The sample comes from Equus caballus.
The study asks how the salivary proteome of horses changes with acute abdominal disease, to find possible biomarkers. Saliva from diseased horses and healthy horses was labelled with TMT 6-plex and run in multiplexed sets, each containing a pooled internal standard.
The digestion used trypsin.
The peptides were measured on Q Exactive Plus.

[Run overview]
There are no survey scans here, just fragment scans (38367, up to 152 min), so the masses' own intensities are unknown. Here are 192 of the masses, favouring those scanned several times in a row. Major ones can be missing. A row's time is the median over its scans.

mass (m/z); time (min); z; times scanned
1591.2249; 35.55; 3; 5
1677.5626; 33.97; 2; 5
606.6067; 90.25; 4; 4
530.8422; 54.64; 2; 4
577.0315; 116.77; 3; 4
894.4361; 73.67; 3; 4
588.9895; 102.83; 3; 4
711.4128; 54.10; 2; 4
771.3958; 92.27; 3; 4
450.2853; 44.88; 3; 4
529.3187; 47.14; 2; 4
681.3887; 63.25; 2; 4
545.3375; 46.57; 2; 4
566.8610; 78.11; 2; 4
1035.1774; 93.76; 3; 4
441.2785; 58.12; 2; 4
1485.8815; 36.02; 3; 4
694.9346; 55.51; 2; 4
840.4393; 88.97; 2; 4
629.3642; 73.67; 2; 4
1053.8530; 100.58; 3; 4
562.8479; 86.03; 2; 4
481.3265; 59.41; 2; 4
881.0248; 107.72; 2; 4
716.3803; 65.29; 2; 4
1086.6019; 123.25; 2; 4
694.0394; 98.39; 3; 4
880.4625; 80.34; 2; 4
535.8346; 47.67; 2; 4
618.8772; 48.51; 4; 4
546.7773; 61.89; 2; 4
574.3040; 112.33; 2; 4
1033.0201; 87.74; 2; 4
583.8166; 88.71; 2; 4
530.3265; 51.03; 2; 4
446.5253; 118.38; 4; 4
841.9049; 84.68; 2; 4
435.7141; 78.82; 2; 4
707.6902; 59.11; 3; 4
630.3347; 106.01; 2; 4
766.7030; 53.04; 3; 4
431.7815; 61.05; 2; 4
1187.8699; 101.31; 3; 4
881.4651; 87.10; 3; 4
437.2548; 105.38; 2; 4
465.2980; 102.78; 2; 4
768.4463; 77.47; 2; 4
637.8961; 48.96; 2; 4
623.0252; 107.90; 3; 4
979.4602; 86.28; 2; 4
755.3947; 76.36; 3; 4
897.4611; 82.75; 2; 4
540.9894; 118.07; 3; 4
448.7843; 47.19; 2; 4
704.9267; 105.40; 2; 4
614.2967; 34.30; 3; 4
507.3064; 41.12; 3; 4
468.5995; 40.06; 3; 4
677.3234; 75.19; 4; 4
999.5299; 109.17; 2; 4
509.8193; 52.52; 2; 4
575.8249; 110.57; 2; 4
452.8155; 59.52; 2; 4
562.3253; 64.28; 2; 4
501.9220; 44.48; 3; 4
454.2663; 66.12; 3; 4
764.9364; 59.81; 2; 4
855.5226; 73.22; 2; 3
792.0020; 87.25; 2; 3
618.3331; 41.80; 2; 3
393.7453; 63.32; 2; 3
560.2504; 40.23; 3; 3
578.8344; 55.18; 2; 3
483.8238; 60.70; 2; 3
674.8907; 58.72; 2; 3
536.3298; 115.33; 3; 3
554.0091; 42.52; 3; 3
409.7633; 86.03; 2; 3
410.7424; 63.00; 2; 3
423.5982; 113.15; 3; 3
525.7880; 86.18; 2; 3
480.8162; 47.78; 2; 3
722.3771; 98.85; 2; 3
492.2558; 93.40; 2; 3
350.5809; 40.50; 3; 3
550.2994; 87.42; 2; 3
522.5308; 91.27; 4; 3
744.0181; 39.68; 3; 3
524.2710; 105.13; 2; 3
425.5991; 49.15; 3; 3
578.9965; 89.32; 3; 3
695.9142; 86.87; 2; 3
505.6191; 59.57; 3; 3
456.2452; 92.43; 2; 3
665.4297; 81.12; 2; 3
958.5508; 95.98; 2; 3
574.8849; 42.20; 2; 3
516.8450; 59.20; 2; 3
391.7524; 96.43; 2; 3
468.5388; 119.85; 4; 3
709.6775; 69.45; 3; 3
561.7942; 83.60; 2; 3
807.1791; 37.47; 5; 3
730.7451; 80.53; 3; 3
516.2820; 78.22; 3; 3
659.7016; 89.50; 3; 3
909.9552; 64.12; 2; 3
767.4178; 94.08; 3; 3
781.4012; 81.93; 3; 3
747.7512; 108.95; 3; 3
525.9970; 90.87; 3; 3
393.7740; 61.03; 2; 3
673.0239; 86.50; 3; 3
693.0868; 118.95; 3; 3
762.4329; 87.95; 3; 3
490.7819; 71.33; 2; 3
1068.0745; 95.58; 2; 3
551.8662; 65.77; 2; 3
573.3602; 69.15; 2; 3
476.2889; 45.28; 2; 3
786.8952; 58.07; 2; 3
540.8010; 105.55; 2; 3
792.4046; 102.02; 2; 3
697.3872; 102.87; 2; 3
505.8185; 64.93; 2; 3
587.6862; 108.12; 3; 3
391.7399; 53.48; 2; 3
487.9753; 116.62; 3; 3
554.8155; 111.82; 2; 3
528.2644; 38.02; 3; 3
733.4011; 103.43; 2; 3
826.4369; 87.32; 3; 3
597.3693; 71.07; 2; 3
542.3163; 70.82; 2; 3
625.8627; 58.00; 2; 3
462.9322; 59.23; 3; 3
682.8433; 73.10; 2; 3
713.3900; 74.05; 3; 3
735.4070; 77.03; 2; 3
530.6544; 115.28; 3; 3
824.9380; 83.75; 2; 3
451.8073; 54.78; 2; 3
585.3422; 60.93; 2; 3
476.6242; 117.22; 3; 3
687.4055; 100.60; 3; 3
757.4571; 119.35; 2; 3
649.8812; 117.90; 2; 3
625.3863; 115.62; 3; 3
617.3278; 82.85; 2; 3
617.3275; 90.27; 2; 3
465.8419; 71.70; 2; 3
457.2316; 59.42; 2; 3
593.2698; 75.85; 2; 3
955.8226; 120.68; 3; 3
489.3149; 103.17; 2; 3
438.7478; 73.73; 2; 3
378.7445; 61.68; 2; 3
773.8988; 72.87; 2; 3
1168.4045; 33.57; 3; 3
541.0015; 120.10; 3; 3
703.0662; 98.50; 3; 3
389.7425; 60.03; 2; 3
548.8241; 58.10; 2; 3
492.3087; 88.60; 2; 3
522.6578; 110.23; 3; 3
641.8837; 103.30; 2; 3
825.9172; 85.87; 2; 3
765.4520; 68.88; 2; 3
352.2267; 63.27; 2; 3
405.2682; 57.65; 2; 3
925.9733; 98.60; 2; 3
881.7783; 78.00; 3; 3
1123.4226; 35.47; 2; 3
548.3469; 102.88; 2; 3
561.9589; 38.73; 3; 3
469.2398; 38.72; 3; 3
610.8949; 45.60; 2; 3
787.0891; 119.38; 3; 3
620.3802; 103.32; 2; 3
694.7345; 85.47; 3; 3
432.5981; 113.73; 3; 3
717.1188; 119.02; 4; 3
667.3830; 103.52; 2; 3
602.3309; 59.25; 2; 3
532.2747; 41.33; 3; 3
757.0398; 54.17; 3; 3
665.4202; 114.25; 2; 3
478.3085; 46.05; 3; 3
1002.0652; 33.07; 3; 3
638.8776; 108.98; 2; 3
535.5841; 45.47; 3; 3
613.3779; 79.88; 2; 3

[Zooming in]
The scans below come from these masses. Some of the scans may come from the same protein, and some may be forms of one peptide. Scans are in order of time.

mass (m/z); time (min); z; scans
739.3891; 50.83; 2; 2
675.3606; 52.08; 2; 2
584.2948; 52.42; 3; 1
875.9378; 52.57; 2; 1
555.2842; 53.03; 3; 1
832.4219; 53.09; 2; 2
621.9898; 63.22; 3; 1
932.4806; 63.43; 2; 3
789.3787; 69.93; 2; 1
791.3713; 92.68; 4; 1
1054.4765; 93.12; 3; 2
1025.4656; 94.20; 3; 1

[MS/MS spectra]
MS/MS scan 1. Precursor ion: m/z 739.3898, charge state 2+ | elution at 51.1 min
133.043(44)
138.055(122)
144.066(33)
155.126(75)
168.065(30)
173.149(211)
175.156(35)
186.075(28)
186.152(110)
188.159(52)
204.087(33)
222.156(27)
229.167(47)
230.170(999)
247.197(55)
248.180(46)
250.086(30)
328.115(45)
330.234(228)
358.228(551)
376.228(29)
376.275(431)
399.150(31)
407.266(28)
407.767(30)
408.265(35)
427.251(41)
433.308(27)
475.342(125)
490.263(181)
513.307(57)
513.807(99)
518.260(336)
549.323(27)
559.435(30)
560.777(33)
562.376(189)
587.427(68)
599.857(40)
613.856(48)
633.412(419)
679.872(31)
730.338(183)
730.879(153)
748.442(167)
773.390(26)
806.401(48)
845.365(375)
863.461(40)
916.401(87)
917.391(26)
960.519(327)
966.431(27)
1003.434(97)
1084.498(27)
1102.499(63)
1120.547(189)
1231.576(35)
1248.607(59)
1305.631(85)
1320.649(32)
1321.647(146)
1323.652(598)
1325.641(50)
Labelled peaks:
ion	m/z
C(cam) immonium	133.043
whole tag	230.170
internal PDD	328.115
a(1)+	330.234
b(1)+	358.228
y(1)+	376.275
internal PDDA	399.150
y(2)+	475.342
a(2)+	490.263
b(2)+	518.260
y(8)++	560.777
y(3)+	562.376
y(4)+	633.412
b(4)+	730.338
p-NH3++	730.879
y(5)+	748.442
b(5)+	845.365
y(6)+	863.461
b(6)+	916.401
y(7)+	960.519
b(7)+	1003.434
b(8)-H2O+	1084.498
b(8)+	1102.499
y(8)+	1120.547
Putative peptide: [TMT6plex]-QC[Carbamidomethyl]PDDASVK[TMT6plex]
How sure: 99%
Other candidates: none
Protein: Ig-like domain-containing protein (H9GZV1)

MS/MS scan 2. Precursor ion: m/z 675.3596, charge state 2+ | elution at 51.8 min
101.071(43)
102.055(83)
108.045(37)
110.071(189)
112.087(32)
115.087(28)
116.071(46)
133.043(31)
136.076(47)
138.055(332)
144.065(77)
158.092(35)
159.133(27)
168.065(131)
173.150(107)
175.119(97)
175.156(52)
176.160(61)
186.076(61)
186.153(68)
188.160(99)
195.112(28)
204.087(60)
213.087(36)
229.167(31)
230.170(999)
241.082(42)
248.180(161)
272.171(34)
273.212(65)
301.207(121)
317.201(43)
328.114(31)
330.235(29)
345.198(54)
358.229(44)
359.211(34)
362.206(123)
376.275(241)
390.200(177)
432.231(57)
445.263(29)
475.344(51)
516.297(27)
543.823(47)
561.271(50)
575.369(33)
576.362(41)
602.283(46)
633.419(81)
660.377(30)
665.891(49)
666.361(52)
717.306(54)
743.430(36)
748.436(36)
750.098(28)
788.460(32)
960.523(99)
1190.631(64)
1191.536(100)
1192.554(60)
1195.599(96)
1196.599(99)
Compared with scan 1, this peptide measures about 128.06 Da lighter. Recurring here: scan 1's y(1)+, y(2)+, y(4)+, y(5)+ and y(7)+. Shifted by that mass: scan 1's b(2)+ to 390.200 (b(1)+ here), b(4)+ to 602.283 (b(3)+ here), b(5)+ to 717.306 (b(4)+ here).
Labelled peaks:
ion	m/z
C(cam) immonium	133.043
whole tag	230.170
a(1)+	362.206
y(1)+	376.275
b(1)+	390.200
y(6)++	432.231
y(2)+	475.344
b(3)+	602.283
y(4)+	633.419
p-H2O++	666.361
b(4)+	717.306
y(5)+	748.436
y(7)+	960.523
Putative peptide: [TMT6plex]-C[Carbamidomethyl]PDDASVK[TMT6plex]
How sure: 99%
Other candidates: none
Protein: Ig-like domain-containing protein (H9GZV1)

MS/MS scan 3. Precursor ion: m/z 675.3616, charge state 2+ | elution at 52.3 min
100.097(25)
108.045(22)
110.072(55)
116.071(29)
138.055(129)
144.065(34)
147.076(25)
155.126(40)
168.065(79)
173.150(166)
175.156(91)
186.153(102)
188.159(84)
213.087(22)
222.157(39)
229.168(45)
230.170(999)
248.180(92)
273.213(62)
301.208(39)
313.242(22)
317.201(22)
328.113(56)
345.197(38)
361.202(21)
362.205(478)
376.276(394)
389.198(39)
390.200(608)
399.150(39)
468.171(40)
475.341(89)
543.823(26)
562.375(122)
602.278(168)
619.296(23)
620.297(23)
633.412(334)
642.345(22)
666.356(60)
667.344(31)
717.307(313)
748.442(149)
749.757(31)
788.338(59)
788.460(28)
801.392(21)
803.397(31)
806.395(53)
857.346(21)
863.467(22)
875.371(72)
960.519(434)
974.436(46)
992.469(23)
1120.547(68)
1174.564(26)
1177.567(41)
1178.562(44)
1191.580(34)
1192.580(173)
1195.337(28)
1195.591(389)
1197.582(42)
Same precursor as scan 2. Recurring here: that scan's b(1)+, b(3)+, b(4)+, y(1)+, y(2)+, y(4)+, y(5)+ and y(7)+.
Labelled peaks:
ion	m/z
internal PD	213.087
whole tag	230.170
internal PDD	328.113
a(1)+	362.205
y(1)+	376.276
b(1)+	390.200
internal PDDA	399.150
y(2)+	475.341
y(3)+	562.375
b(3)+	602.278
y(4)+	633.412
p-H2O++	666.356
b(4)+	717.307
y(5)+	748.442
b(5)+	788.338
y(6)+	863.467
b(6)+	875.371
y(7)+	960.519
b(7)+	974.436
Putative peptide: [TMT6plex]-C[Carbamidomethyl]PDDASVK[TMT6plex]
How sure: 99%
Other candidates: none
Protein: Ig-like domain-containing protein (H9GZV1)

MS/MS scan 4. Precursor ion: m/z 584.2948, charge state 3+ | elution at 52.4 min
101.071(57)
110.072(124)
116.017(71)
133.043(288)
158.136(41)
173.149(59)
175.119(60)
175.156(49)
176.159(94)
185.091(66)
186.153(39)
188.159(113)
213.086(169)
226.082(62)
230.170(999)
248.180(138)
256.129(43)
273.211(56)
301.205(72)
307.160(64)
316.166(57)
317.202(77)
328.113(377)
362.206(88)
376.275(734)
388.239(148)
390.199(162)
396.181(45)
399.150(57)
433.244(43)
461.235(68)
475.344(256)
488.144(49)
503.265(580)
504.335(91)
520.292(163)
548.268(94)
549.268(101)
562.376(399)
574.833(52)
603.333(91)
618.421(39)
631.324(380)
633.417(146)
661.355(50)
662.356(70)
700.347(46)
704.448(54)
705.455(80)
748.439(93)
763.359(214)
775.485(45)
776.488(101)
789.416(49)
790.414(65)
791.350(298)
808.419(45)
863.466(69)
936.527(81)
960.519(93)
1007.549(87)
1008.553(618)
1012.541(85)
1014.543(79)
Relative to scan 1, the neutral mass is about 273.10 Da heavier. The peaks in common include that scan's y(1)+, y(2)+, y(3)+, y(4)+, y(5)+, y(6)+ and y(7)+. Moved by the same mass: that scan's b(1)+ to 631.324 (b(4)+ here), b(2)+ to 791.350 (b(5)+ here).
Labelled peaks:
ion	m/z
Q immonium	101.071
C(cam) immonium	133.043
whole tag	230.170
b(1)+	317.202
internal PDD	328.113
y(1)+	376.275
b(2)+	388.239
internal PDDA	399.150
y(2)+	475.344
internal C[Carbamidomethyl]PDD	488.144
b(3)+	503.265
y(3)+	562.376
a(4)+	603.333
b(4)+	631.324
y(4)+	633.417
y(5)+	748.439
a(5)+	763.359
b(5)+	791.350
y(6)+	863.466
y(7)+	960.519
Putative peptide: [TMT6plex]-SADQC[Carbamidomethyl]PDDASVK[TMT6plex]
How sure: 99%
Other candidates: none
Protein: Ig-like domain-containing protein (H9GZV1)

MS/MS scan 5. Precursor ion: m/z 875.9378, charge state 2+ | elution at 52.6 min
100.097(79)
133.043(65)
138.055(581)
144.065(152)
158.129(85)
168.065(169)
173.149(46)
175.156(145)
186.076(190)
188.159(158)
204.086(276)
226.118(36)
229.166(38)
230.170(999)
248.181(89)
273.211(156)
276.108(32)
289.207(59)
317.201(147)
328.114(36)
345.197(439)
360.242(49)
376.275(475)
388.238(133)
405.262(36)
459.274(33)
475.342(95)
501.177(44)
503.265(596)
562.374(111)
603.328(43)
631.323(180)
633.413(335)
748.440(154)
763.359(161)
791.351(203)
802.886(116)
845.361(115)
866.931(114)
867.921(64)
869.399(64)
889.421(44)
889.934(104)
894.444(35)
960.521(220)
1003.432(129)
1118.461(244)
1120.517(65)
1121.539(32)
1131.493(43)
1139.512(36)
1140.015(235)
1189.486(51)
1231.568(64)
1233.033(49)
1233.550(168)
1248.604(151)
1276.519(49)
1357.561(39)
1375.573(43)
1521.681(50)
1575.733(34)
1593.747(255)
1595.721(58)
Same neutral mass as scan 4, at another charge and at about the same time. Recurring here: scan 4's b(4)+, b(5)+, y(1)+, y(2)+, y(3)+, y(4)+, y(5)+ and y(7)+.
Labelled peaks:
ion	m/z
C(cam) immonium	133.043
whole tag	230.170
a(1)+	289.207
b(1)+	317.201
internal PDD	328.114
a(2)+	360.242
y(1)+	376.275
b(2)+	388.238
y(2)+	475.342
internal DQC[Carbamidomethyl]P	501.177
b(3)+	503.265
y(3)+	562.374
a(4)+	603.328
b(4)+	631.323
y(4)+	633.413
y(5)+	748.440
a(5)+	763.359
b(5)+	791.351
p-H2O++	866.931
y(7)+	960.521
b(7)+	1003.432
b(8)+	1118.461
b(9)+	1189.486
y(9)-NH3+	1231.568
y(9)+	1248.604
b(10)+	1276.519
Putative peptide: [TMT6plex]-SADQC[Carbamidomethyl]PDDASVK[TMT6plex]
How sure: 99%
Other candidates: none
Protein: Ig-like domain-containing protein (H9GZV1)

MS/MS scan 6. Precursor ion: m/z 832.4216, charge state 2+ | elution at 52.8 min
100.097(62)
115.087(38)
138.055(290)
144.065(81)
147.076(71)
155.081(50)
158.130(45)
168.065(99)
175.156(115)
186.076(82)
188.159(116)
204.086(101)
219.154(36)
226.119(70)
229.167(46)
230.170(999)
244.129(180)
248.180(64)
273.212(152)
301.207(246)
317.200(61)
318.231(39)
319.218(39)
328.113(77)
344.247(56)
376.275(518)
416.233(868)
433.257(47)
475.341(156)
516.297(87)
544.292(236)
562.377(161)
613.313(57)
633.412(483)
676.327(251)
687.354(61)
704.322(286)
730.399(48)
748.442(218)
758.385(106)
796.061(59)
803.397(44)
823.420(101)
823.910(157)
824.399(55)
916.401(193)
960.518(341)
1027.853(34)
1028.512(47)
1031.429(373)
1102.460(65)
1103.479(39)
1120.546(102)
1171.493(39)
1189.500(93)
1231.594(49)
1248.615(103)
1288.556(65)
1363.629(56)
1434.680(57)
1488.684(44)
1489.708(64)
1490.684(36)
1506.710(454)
Relative to scan 5, this peptide measures about 87.03 Da lighter. Recurring here: that scan's y(1)+, y(2)+, y(3)+, y(4)+, y(5)+, y(7)+ and y(9)+. Moved by the same mass: that scan's b(2)+ to 301.207 (b(1)+ here), b(3)+ to 416.233 (b(2)+ here), b(4)+ to 544.292 (b(3)+ here), b(5)+ to 704.322 (b(4)+ here), b(7)+ to 916.401 (b(6)+ here).
Labelled peaks:
ion	m/z
whole tag	230.170
a(1)+	273.212
b(1)+	301.207
internal PDD	328.113
y(1)+	376.275
b(2)+	416.233
y(2)+	475.341
a(3)+	516.297
b(3)+	544.292
y(3)+	562.377
y(4)+	633.412
a(4)+	676.327
b(4)+	704.322
y(5)+	748.442
p-H2O++	823.420
p-NH3++	823.910
b(6)+	916.401
y(7)+	960.518
b(7)+	1031.429
b(8)+	1102.460
y(8)+	1120.546
b(9)-H2O+	1171.493
b(9)+	1189.500
y(9)-NH3+	1231.594
y(9)+	1248.615
b(10)+	1288.556
y(10)+	1363.629
Putative peptide: [TMT6plex]-ADQC[Carbamidomethyl]PDDASVK[TMT6plex]
How sure: 99%
Other candidates: none
Protein: Ig-like domain-containing protein (H9GZV1)

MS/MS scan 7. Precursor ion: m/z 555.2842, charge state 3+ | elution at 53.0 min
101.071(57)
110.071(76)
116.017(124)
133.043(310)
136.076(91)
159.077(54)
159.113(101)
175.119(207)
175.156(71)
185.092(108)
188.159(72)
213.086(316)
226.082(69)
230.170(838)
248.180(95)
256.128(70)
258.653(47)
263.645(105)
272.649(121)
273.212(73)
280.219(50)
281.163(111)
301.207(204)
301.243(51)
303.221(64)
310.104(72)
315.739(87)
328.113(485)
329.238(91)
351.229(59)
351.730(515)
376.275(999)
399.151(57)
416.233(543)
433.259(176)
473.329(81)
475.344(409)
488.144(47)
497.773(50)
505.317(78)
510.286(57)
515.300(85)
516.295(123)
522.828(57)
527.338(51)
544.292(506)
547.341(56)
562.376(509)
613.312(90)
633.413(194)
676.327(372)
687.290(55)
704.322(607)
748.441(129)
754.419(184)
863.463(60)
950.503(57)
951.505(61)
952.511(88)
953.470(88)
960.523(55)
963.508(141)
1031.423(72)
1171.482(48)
Same neutral mass as scan 6, at another charge and at about the same time. Shared peaks include that scan's b(4)+, b(7)+, y(1)+, y(2)+, y(3)+, y(4)+, y(5)+ and y(7)+.
Labelled peaks:
ion	m/z
Q immonium	101.071
C(cam) immonium	133.043
internal AS	159.077
internal PD-CO	185.092
internal PD	213.086
whole tag	230.170
a(1)+	273.212
b(1)+	301.207
internal PDD	328.113
y(1)+	376.275
internal PDDA	399.151
b(2)+	416.233
y(2)+	475.344
internal C[Carbamidomethyl]PDD	488.144
a(3)+	516.295
b(3)+	544.292
y(3)+	562.376
y(4)+	633.413
a(4)+	676.327
b(4)-NH3+	687.290
b(4)+	704.322
y(5)+	748.441
y(6)+	863.463
y(7)+	960.523
b(7)+	1031.423
b(9)-H2O+	1171.482
Putative peptide: [TMT6plex]-ADQC[Carbamidomethyl]PDDASVK[TMT6plex]
How sure: 99%
Other candidates: none
Protein: Ig-like domain-containing protein (H9GZV1)

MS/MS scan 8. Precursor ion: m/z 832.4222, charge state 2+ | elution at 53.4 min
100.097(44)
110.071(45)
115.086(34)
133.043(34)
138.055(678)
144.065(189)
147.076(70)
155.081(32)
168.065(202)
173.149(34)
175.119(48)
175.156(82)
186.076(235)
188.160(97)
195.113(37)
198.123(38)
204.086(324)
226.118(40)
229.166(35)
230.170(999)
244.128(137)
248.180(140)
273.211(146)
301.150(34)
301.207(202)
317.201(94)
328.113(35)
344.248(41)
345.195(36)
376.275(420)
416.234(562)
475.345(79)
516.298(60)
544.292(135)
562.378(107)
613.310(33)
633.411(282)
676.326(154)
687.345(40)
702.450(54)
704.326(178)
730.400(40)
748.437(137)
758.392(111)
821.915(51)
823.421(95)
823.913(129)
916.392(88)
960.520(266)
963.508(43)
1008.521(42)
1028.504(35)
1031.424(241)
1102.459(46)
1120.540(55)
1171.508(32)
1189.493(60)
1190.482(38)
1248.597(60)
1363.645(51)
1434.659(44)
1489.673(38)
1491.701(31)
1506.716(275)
Same neutral mass as scan 7, at another charge and at about the same time. The peaks in common include that scan's b(4)+, b(7)+, y(1)+, y(2)+, y(3)+, y(4)+, y(5)+ and y(7)+.
Labelled peaks:
ion	m/z
C(cam) immonium	133.043
whole tag	230.170
a(1)+	273.211
b(1)+	301.207
internal PDD	328.113
y(1)+	376.275
b(2)+	416.234
y(2)+	475.345
a(3)+	516.298
b(3)+	544.292
y(3)+	562.378
y(4)+	633.411
a(4)+	676.326
b(4)+	704.326
y(5)+	748.437
p-H2O++	823.421
p-NH3++	823.913
b(6)+	916.392
y(7)+	960.520
b(7)+	1031.424
b(8)+	1102.459
y(8)+	1120.540
b(9)-H2O+	1171.508
b(9)+	1189.493
y(9)+	1248.597
y(10)+	1363.645
Putative peptide: [TMT6plex]-ADQC[Carbamidomethyl]PDDASVK[TMT6plex]
How sure: 99%
Other candidates: none
Protein: Ig-like domain-containing protein (H9GZV1)

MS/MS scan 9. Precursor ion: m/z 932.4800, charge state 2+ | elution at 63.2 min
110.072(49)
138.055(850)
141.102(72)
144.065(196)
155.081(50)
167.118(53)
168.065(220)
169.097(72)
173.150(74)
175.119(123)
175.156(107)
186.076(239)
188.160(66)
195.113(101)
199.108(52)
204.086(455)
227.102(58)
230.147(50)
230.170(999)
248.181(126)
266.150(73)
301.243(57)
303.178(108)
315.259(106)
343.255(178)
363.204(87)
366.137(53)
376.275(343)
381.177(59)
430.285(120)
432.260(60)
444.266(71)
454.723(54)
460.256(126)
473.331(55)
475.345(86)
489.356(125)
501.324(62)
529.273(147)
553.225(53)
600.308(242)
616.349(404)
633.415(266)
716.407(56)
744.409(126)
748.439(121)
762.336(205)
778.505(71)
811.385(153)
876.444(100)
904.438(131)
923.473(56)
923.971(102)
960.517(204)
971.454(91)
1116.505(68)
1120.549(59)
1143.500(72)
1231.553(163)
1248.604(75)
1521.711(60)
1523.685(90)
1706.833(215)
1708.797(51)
Against scan 4, the neutral mass is about 113.08 Da heavier. The peaks in common include that scan's y(1)+, y(2)+, y(4)+, y(5)+ and y(7)+. Shifted by that mass: scan 4's b(1)+ to 430.285 (b(2)+ here), b(2)+ to 501.324 (b(3)+ here), b(3)+ to 616.349 (b(4)+ here), b(4)+ to 744.409 (b(5)+ here), b(5)+ to 904.438 (b(6)+ here).
Labelled peaks:
ion	m/z
whole tag	230.170
a(1)+	315.259
b(1)+	343.255
y(1)+	376.275
b(2)+	430.285
a(3)+	473.331
y(2)+	475.345
b(3)+	501.324
b(4)+	616.349
y(4)+	633.415
b(5)+	744.409
y(5)+	748.439
a(6)+	876.444
b(6)+	904.438
p-H2O++	923.473
p-NH3++	923.971
y(7)+	960.517
b(8)+	1116.505
y(8)+	1120.549
b(9)+	1231.553
y(9)+	1248.604
y(12)+	1521.711
Putative peptide: [TMT6plex]-LSADQC[Carbamidomethyl]PDDASVK[TMT6plex]
How sure: 99%
Other candidates: none
Protein: Ig-like domain-containing protein (H9GZV1)

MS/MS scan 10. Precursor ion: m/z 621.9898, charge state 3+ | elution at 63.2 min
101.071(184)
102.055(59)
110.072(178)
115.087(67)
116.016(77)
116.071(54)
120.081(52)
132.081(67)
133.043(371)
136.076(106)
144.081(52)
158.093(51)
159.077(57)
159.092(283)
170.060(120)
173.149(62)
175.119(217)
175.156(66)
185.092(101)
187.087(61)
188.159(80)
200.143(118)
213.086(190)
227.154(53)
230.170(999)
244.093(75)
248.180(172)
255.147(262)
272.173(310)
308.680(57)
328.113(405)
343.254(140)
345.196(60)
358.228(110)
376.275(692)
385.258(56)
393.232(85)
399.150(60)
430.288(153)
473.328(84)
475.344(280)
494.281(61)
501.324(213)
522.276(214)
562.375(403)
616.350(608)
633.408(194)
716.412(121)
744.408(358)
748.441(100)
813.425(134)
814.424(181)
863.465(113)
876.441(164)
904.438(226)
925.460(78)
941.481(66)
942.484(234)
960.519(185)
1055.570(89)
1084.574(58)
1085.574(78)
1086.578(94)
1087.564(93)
Same neutral mass as scan 9, at another charge and at about the same time. Recurring here: that scan's b(4)+, b(5)+, b(6)+, y(1)+, y(2)+, y(4)+, y(5)+ and y(7)+.
Labelled peaks:
ion	m/z
Q immonium	101.071
C(cam) immonium	133.043
whole tag	230.170
internal PDD	328.113
b(1)+	343.254
y(1)+	376.275
internal PDDA	399.150
b(2)+	430.288
a(3)+	473.328
y(2)+	475.344
b(3)+	501.324
y(3)+	562.375
b(4)+	616.350
y(4)+	633.408
a(5)+	716.412
b(5)+	744.408
y(5)+	748.441
y(6)+	863.465
a(6)+	876.441
b(6)+	904.438
y(7)+	960.519
Putative peptide: [TMT6plex]-LSADQC[Carbamidomethyl]PDDASVK[TMT6plex]
How sure: 99%
Other candidates: none
Protein: Ig-like domain-containing protein (H9GZV1)

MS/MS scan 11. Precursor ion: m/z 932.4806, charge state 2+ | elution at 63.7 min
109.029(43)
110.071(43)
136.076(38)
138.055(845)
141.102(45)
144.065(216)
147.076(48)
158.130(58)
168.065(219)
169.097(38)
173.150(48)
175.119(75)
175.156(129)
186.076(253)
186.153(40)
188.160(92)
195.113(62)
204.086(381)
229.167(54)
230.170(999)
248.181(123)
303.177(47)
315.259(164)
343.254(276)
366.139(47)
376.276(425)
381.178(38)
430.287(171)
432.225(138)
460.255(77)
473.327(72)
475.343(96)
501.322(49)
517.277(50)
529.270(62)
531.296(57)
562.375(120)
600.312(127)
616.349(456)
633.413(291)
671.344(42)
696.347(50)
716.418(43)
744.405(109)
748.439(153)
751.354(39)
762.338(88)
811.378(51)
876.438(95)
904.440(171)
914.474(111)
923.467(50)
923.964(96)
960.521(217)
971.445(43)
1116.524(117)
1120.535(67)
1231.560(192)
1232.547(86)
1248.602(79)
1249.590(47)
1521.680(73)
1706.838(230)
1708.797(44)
The same neutral mass as scan 10, in a different charge state. Shared peaks include scan 10's b(5)+, b(6)+, y(1)+, y(2)+, y(3)+, y(4)+, y(5)+ and y(7)+.
Labelled peaks:
ion	m/z
whole tag	230.170
a(1)+	315.259
b(1)+	343.254
y(1)+	376.276
b(2)+	430.287
a(3)+	473.327
y(2)+	475.343
b(3)+	501.322
y(3)+	562.375
b(4)+	616.349
y(4)+	633.413
a(5)+	716.418
b(5)+	744.405
y(5)+	748.439
a(6)+	876.438
b(6)+	904.440
p-H2O++	923.467
p-NH3++	923.964
y(7)+	960.521
b(8)+	1116.524
y(9)+	1248.602
Putative peptide: [TMT6plex]-LSADQC[Carbamidomethyl]PDDASVK[TMT6plex]
How sure: 99%
Other candidates: none
Protein: Ig-like domain-containing protein (H9GZV1)

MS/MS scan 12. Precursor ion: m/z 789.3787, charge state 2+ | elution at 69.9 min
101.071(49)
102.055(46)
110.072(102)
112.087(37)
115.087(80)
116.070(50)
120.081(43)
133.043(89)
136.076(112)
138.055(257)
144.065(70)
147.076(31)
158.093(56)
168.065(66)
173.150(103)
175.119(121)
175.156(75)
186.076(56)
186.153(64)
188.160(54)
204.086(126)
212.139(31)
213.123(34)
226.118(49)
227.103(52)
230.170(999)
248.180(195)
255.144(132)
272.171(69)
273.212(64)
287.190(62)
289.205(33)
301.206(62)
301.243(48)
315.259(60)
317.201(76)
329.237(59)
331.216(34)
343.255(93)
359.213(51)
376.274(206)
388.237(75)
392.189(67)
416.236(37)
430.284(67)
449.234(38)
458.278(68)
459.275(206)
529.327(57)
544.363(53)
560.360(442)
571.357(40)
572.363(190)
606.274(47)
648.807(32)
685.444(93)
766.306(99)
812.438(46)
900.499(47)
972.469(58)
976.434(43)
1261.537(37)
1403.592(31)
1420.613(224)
Labelled peaks:
ion	m/z
E immonium	102.055
R-NH3 immonium	112.087
C(cam) immonium	133.043
y(1)-NH3+	158.093
y(1)+	175.119
whole tag	230.170
y(2)-NH3+	255.144
y(2)+	272.171
a(1)+	289.205
b(1)+	317.201
a(2)+	449.234
b(3)+	606.274
b(4)+	766.306
y(7)+	812.438
y(8)+	972.469
b(6)+	976.434
y(10)+	1261.537
Putative peptide: [TMT6plex]-SC[Carbamidomethyl]EC[Carbamidomethyl]PLC[Carbamidomethyl]GLPR
How sure: 75%
Other candidates: anything else (confidence 25%)
Protein: Ig-like domain-containing protein (H9GZV1), if the peptide is right

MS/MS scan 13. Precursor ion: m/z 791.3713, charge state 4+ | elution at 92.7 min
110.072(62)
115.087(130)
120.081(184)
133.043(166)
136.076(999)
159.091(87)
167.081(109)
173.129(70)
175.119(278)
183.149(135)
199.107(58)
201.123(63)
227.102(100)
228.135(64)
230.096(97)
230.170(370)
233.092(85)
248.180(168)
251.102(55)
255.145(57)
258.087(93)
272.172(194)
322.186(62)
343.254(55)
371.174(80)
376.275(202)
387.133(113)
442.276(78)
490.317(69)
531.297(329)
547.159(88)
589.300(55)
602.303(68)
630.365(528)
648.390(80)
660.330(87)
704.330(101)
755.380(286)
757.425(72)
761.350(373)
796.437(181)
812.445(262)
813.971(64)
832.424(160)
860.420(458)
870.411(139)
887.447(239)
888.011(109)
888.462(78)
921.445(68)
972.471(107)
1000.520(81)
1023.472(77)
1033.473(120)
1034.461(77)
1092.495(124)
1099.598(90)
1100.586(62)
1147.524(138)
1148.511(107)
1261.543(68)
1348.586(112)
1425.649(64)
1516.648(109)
Labelled peaks:
ion	m/z
C(cam) immonium	133.043
y(1)+	175.119
whole tag	230.170
y(2)-NH3+	255.145
y(2)+	272.172
internal PC[Carbamidomethyl]I	371.174
internal PEC[Carbamidomethyl]	387.133
y(4)+	442.276
b(3)+	531.297
internal PEC[Carbamidomethyl]C[Carbamidomethyl]	547.159
y(5)+	602.303
b(4)+	630.365
y(7)+	812.445
b(6)+	887.447
y(8)+	972.471
b(7)+	1000.520
b(8)+	1099.598
y(10)+	1261.543
y(11)+	1348.586
y(13)+	1516.648
Putative peptide: [TMT6plex]-SVDVPC[Carbamidomethyl]IVPEC[Carbamidomethyl]C[Carbamidomethyl]PASC[Carbamidomethyl]EC[Carbamidomethyl]PLC[Carbamidomethyl]GLPR picked at isotope +1
How sure: 90%
Other candidates: none
Protein: Ig-like domain-containing protein (H9GZV1)

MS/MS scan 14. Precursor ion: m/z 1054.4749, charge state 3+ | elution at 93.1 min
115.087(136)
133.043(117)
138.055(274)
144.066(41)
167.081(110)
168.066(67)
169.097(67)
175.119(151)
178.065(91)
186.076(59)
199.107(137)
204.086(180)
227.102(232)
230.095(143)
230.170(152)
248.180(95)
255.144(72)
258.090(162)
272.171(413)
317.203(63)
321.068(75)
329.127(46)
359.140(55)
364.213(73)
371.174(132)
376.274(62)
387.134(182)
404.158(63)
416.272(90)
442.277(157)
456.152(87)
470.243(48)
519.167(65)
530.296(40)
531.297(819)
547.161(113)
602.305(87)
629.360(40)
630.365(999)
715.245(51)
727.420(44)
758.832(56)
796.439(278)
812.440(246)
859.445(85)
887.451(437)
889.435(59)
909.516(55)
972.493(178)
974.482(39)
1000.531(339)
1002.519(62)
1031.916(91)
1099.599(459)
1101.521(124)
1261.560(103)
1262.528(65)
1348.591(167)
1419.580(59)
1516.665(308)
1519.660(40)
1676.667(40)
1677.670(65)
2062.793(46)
Labelled peaks:
ion	m/z
C(cam) immonium	133.043
internal PA	169.097
y(1)+	175.119
internal PE-CO	199.107
internal PE	227.102
internal PC[Carbamidomethyl]-CO	230.095
whole tag	230.170
y(2)-NH3+	255.144
internal PC[Carbamidomethyl]	258.090
y(2)+	272.171
b(1)+	317.203
internal C[Carbamidomethyl]C[Carbamidomethyl]	321.068
internal C[Carbamidomethyl]PA	329.127
internal PC[Carbamidomethyl]I	371.174
internal PEC[Carbamidomethyl]	387.134
b(2)+	416.272
y(4)+	442.277
internal VPC[Carbamidomethyl]I	470.243
b(3)+	531.297
internal PEC[Carbamidomethyl]C[Carbamidomethyl]	547.161
y(5)+	602.305
b(4)+	630.365
b(5)+	727.420
y(13)++	758.832
y(7)+	812.440
b(6)+	887.451
b(7)+	1000.531
y(17)++	1031.916
b(8)+	1099.599
y(9)+	1101.521
y(10)+	1261.560
y(11)+	1348.591
y(13)+	1516.665
y(17)+	2062.793
Putative peptide: [TMT6plex]-SVDVPC[Carbamidomethyl]IVPEC[Carbamidomethyl]C[Carbamidomethyl]PASC[Carbamidomethyl]EC[Carbamidomethyl]PLC[Carbamidomethyl]GLPR
How sure: 99%
Other candidates: none
Protein: Ig-like domain-containing protein (H9GZV1)

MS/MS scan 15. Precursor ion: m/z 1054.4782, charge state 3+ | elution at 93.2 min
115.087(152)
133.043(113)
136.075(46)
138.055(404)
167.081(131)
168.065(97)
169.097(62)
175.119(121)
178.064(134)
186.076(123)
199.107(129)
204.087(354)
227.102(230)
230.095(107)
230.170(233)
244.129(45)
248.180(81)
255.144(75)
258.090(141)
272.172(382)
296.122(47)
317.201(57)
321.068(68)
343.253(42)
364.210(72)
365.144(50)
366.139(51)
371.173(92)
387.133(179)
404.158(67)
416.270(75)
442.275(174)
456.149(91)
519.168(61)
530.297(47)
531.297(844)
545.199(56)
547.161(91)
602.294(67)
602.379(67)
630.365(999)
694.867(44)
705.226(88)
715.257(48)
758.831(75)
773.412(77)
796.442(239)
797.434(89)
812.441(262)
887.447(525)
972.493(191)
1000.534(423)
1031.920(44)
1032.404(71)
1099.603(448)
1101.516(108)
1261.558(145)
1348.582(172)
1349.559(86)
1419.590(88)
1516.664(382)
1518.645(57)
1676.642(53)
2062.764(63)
The same precursor as scan 14 and at about the same time. Recurring here: that scan's y(4)+, y(7)+, y(9)+, y(10)+, y(11)+, y(13)+, y(13)++ and y(17)++.
Labelled peaks:
ion	m/z
C(cam) immonium	133.043
internal PA	169.097
y(1)+	175.119
internal PE-CO	199.107
internal PE	227.102
internal PC[Carbamidomethyl]-CO	230.095
whole tag	230.170
y(2)-NH3+	255.144
internal PC[Carbamidomethyl]	258.090
y(2)+	272.172
b(1)+	317.201
internal C[Carbamidomethyl]C[Carbamidomethyl]	321.068
internal PC[Carbamidomethyl]I	371.173
internal PEC[Carbamidomethyl]	387.133
b(2)+	416.270
y(4)+	442.275
b(3)+	531.297
internal PASC[Carbamidomethyl]E	545.199
internal PEC[Carbamidomethyl]C[Carbamidomethyl]	547.161
b(4)+	630.365
internal PEC[Carbamidomethyl]C[Carbamidomethyl]PA	715.257
y(13)++	758.831
y(7)+	812.441
b(6)+	887.447
b(7)+	1000.534
y(17)++	1031.920
b(8)+	1099.603
y(9)+	1101.516
y(10)+	1261.558
y(11)+	1348.582
y(13)+	1516.664
Putative peptide: [TMT6plex]-SVDVPC[Carbamidomethyl]IVPEC[Carbamidomethyl]C[Carbamidomethyl]PASC[Carbamidomethyl]EC[Carbamidomethyl]PLC[Carbamidomethyl]GLPR
How sure: 99%
Other candidates: none
Protein: Ig-like domain-containing protein (H9GZV1)

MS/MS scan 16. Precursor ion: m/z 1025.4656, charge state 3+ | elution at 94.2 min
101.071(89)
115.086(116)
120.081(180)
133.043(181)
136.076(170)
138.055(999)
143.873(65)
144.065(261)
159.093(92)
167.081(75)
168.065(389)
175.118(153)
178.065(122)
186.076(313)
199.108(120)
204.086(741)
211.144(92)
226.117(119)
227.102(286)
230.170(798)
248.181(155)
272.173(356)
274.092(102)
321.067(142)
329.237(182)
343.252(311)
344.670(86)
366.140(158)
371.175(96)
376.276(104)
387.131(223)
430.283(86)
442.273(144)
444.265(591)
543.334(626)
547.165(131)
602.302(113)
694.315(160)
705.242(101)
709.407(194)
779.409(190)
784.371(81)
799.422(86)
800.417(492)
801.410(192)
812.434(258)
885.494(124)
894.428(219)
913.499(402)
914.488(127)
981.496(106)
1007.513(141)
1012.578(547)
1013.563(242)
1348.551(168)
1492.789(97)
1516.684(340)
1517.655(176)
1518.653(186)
Against scan 14, this peptide measures about 87.03 Da lighter. Recurring here: that scan's y(1)+, y(2)+, y(4)+, y(5)+, y(7)+ and y(13)+. Shifted by that mass: that scan's b(2)+ to 329.237 (b(1)+ here), b(3)+ to 444.265 (b(2)+ here), b(4)+ to 543.334 (b(3)+ here), b(6)+ to 800.417 (b(5)+ here), b(7)+ to 913.499 (b(6)+ here).
Labelled peaks:
ion	m/z
C(cam) immonium	133.043
y(1)+	175.118
whole tag	230.170
y(2)+	272.173
b(1)+	329.237
internal PC[Carbamidomethyl]I	371.175
internal PEC[Carbamidomethyl]	387.131
y(4)+	442.273
b(2)+	444.265
b(3)+	543.334
internal PEC[Carbamidomethyl]C[Carbamidomethyl]	547.165
y(5)+	602.302
b(5)+	800.417
y(7)+	812.434
b(6)+	913.499
b(7)+	1012.578
y(13)+	1516.684
Putative peptide: [TMT6plex]-VDVPC[Carbamidomethyl]IVPEC[Carbamidomethyl]C[Carbamidomethyl]PASC[Carbamidomethyl]EC[Carbamidomethyl]PLC[Carbamidomethyl]GLPR
How sure: 99%
Other candidates: none
Protein: Ig-like domain-containing protein (H9GZV1)

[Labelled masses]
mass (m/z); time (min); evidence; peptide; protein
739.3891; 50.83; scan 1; [TMT6plex]-QC[Carbamidomethyl]PDDASVK[TMT6plex]; Ig-like domain-containing protein (H9GZV1)
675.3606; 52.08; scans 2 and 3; [TMT6plex]-C[Carbamidomethyl]PDDASVK[TMT6plex]; Ig-like domain-containing protein (H9GZV1)
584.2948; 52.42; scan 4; [TMT6plex]-SADQC[Carbamidomethyl]PDDASVK[TMT6plex]; Ig-like domain-containing protein (H9GZV1)
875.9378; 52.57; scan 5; [TMT6plex]-SADQC[Carbamidomethyl]PDDASVK[TMT6plex]; Ig-like domain-containing protein (H9GZV1)
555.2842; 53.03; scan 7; [TMT6plex]-ADQC[Carbamidomethyl]PDDASVK[TMT6plex]; Ig-like domain-containing protein (H9GZV1)
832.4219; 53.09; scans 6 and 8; [TMT6plex]-ADQC[Carbamidomethyl]PDDASVK[TMT6plex]; Ig-like domain-containing protein (H9GZV1)
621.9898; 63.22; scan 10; [TMT6plex]-LSADQC[Carbamidomethyl]PDDASVK[TMT6plex]; Ig-like domain-containing protein (H9GZV1)
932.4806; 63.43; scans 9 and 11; [TMT6plex]-LSADQC[Carbamidomethyl]PDDASVK[TMT6plex]; Ig-like domain-containing protein (H9GZV1)
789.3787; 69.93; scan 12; [TMT6plex]-SC[Carbamidomethyl]EC[Carbamidomethyl]PLC[Carbamidomethyl]GLPR (uncertain); Ig-like domain-containing protein (H9GZV1), if the peptide is right
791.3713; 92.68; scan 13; [TMT6plex]-SVDVPC[Carbamidomethyl]IVPEC[Carbamidomethyl]C[Carbamidomethyl]PASC[Carbamidomethyl]EC[Carbamidomethyl]PLC[Carbamidomethyl]GLPR picked at isotope +1; Ig-like domain-containing protein (H9GZV1)
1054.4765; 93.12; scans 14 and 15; [TMT6plex]-SVDVPC[Carbamidomethyl]IVPEC[Carbamidomethyl]C[Carbamidomethyl]PASC[Carbamidomethyl]EC[Carbamidomethyl]PLC[Carbamidomethyl]GLPR; Ig-like domain-containing protein (H9GZV1)
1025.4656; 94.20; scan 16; [TMT6plex]-VDVPC[Carbamidomethyl]IVPEC[Carbamidomethyl]C[Carbamidomethyl]PASC[Carbamidomethyl]EC[Carbamidomethyl]PLC[Carbamidomethyl]GLPR; Ig-like domain-containing protein (H9GZV1)

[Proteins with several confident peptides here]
- Scans 1, 2, 3, 4, 5, 6, 7, 8, 9, 10, 11, 13, 14, 15 and 16: 7 peptides of Ig-like domain-containing protein (H9GZV1). These scans cover residues 86-98 and 110-134 of its 362 residues. Scan 12 may belong here too.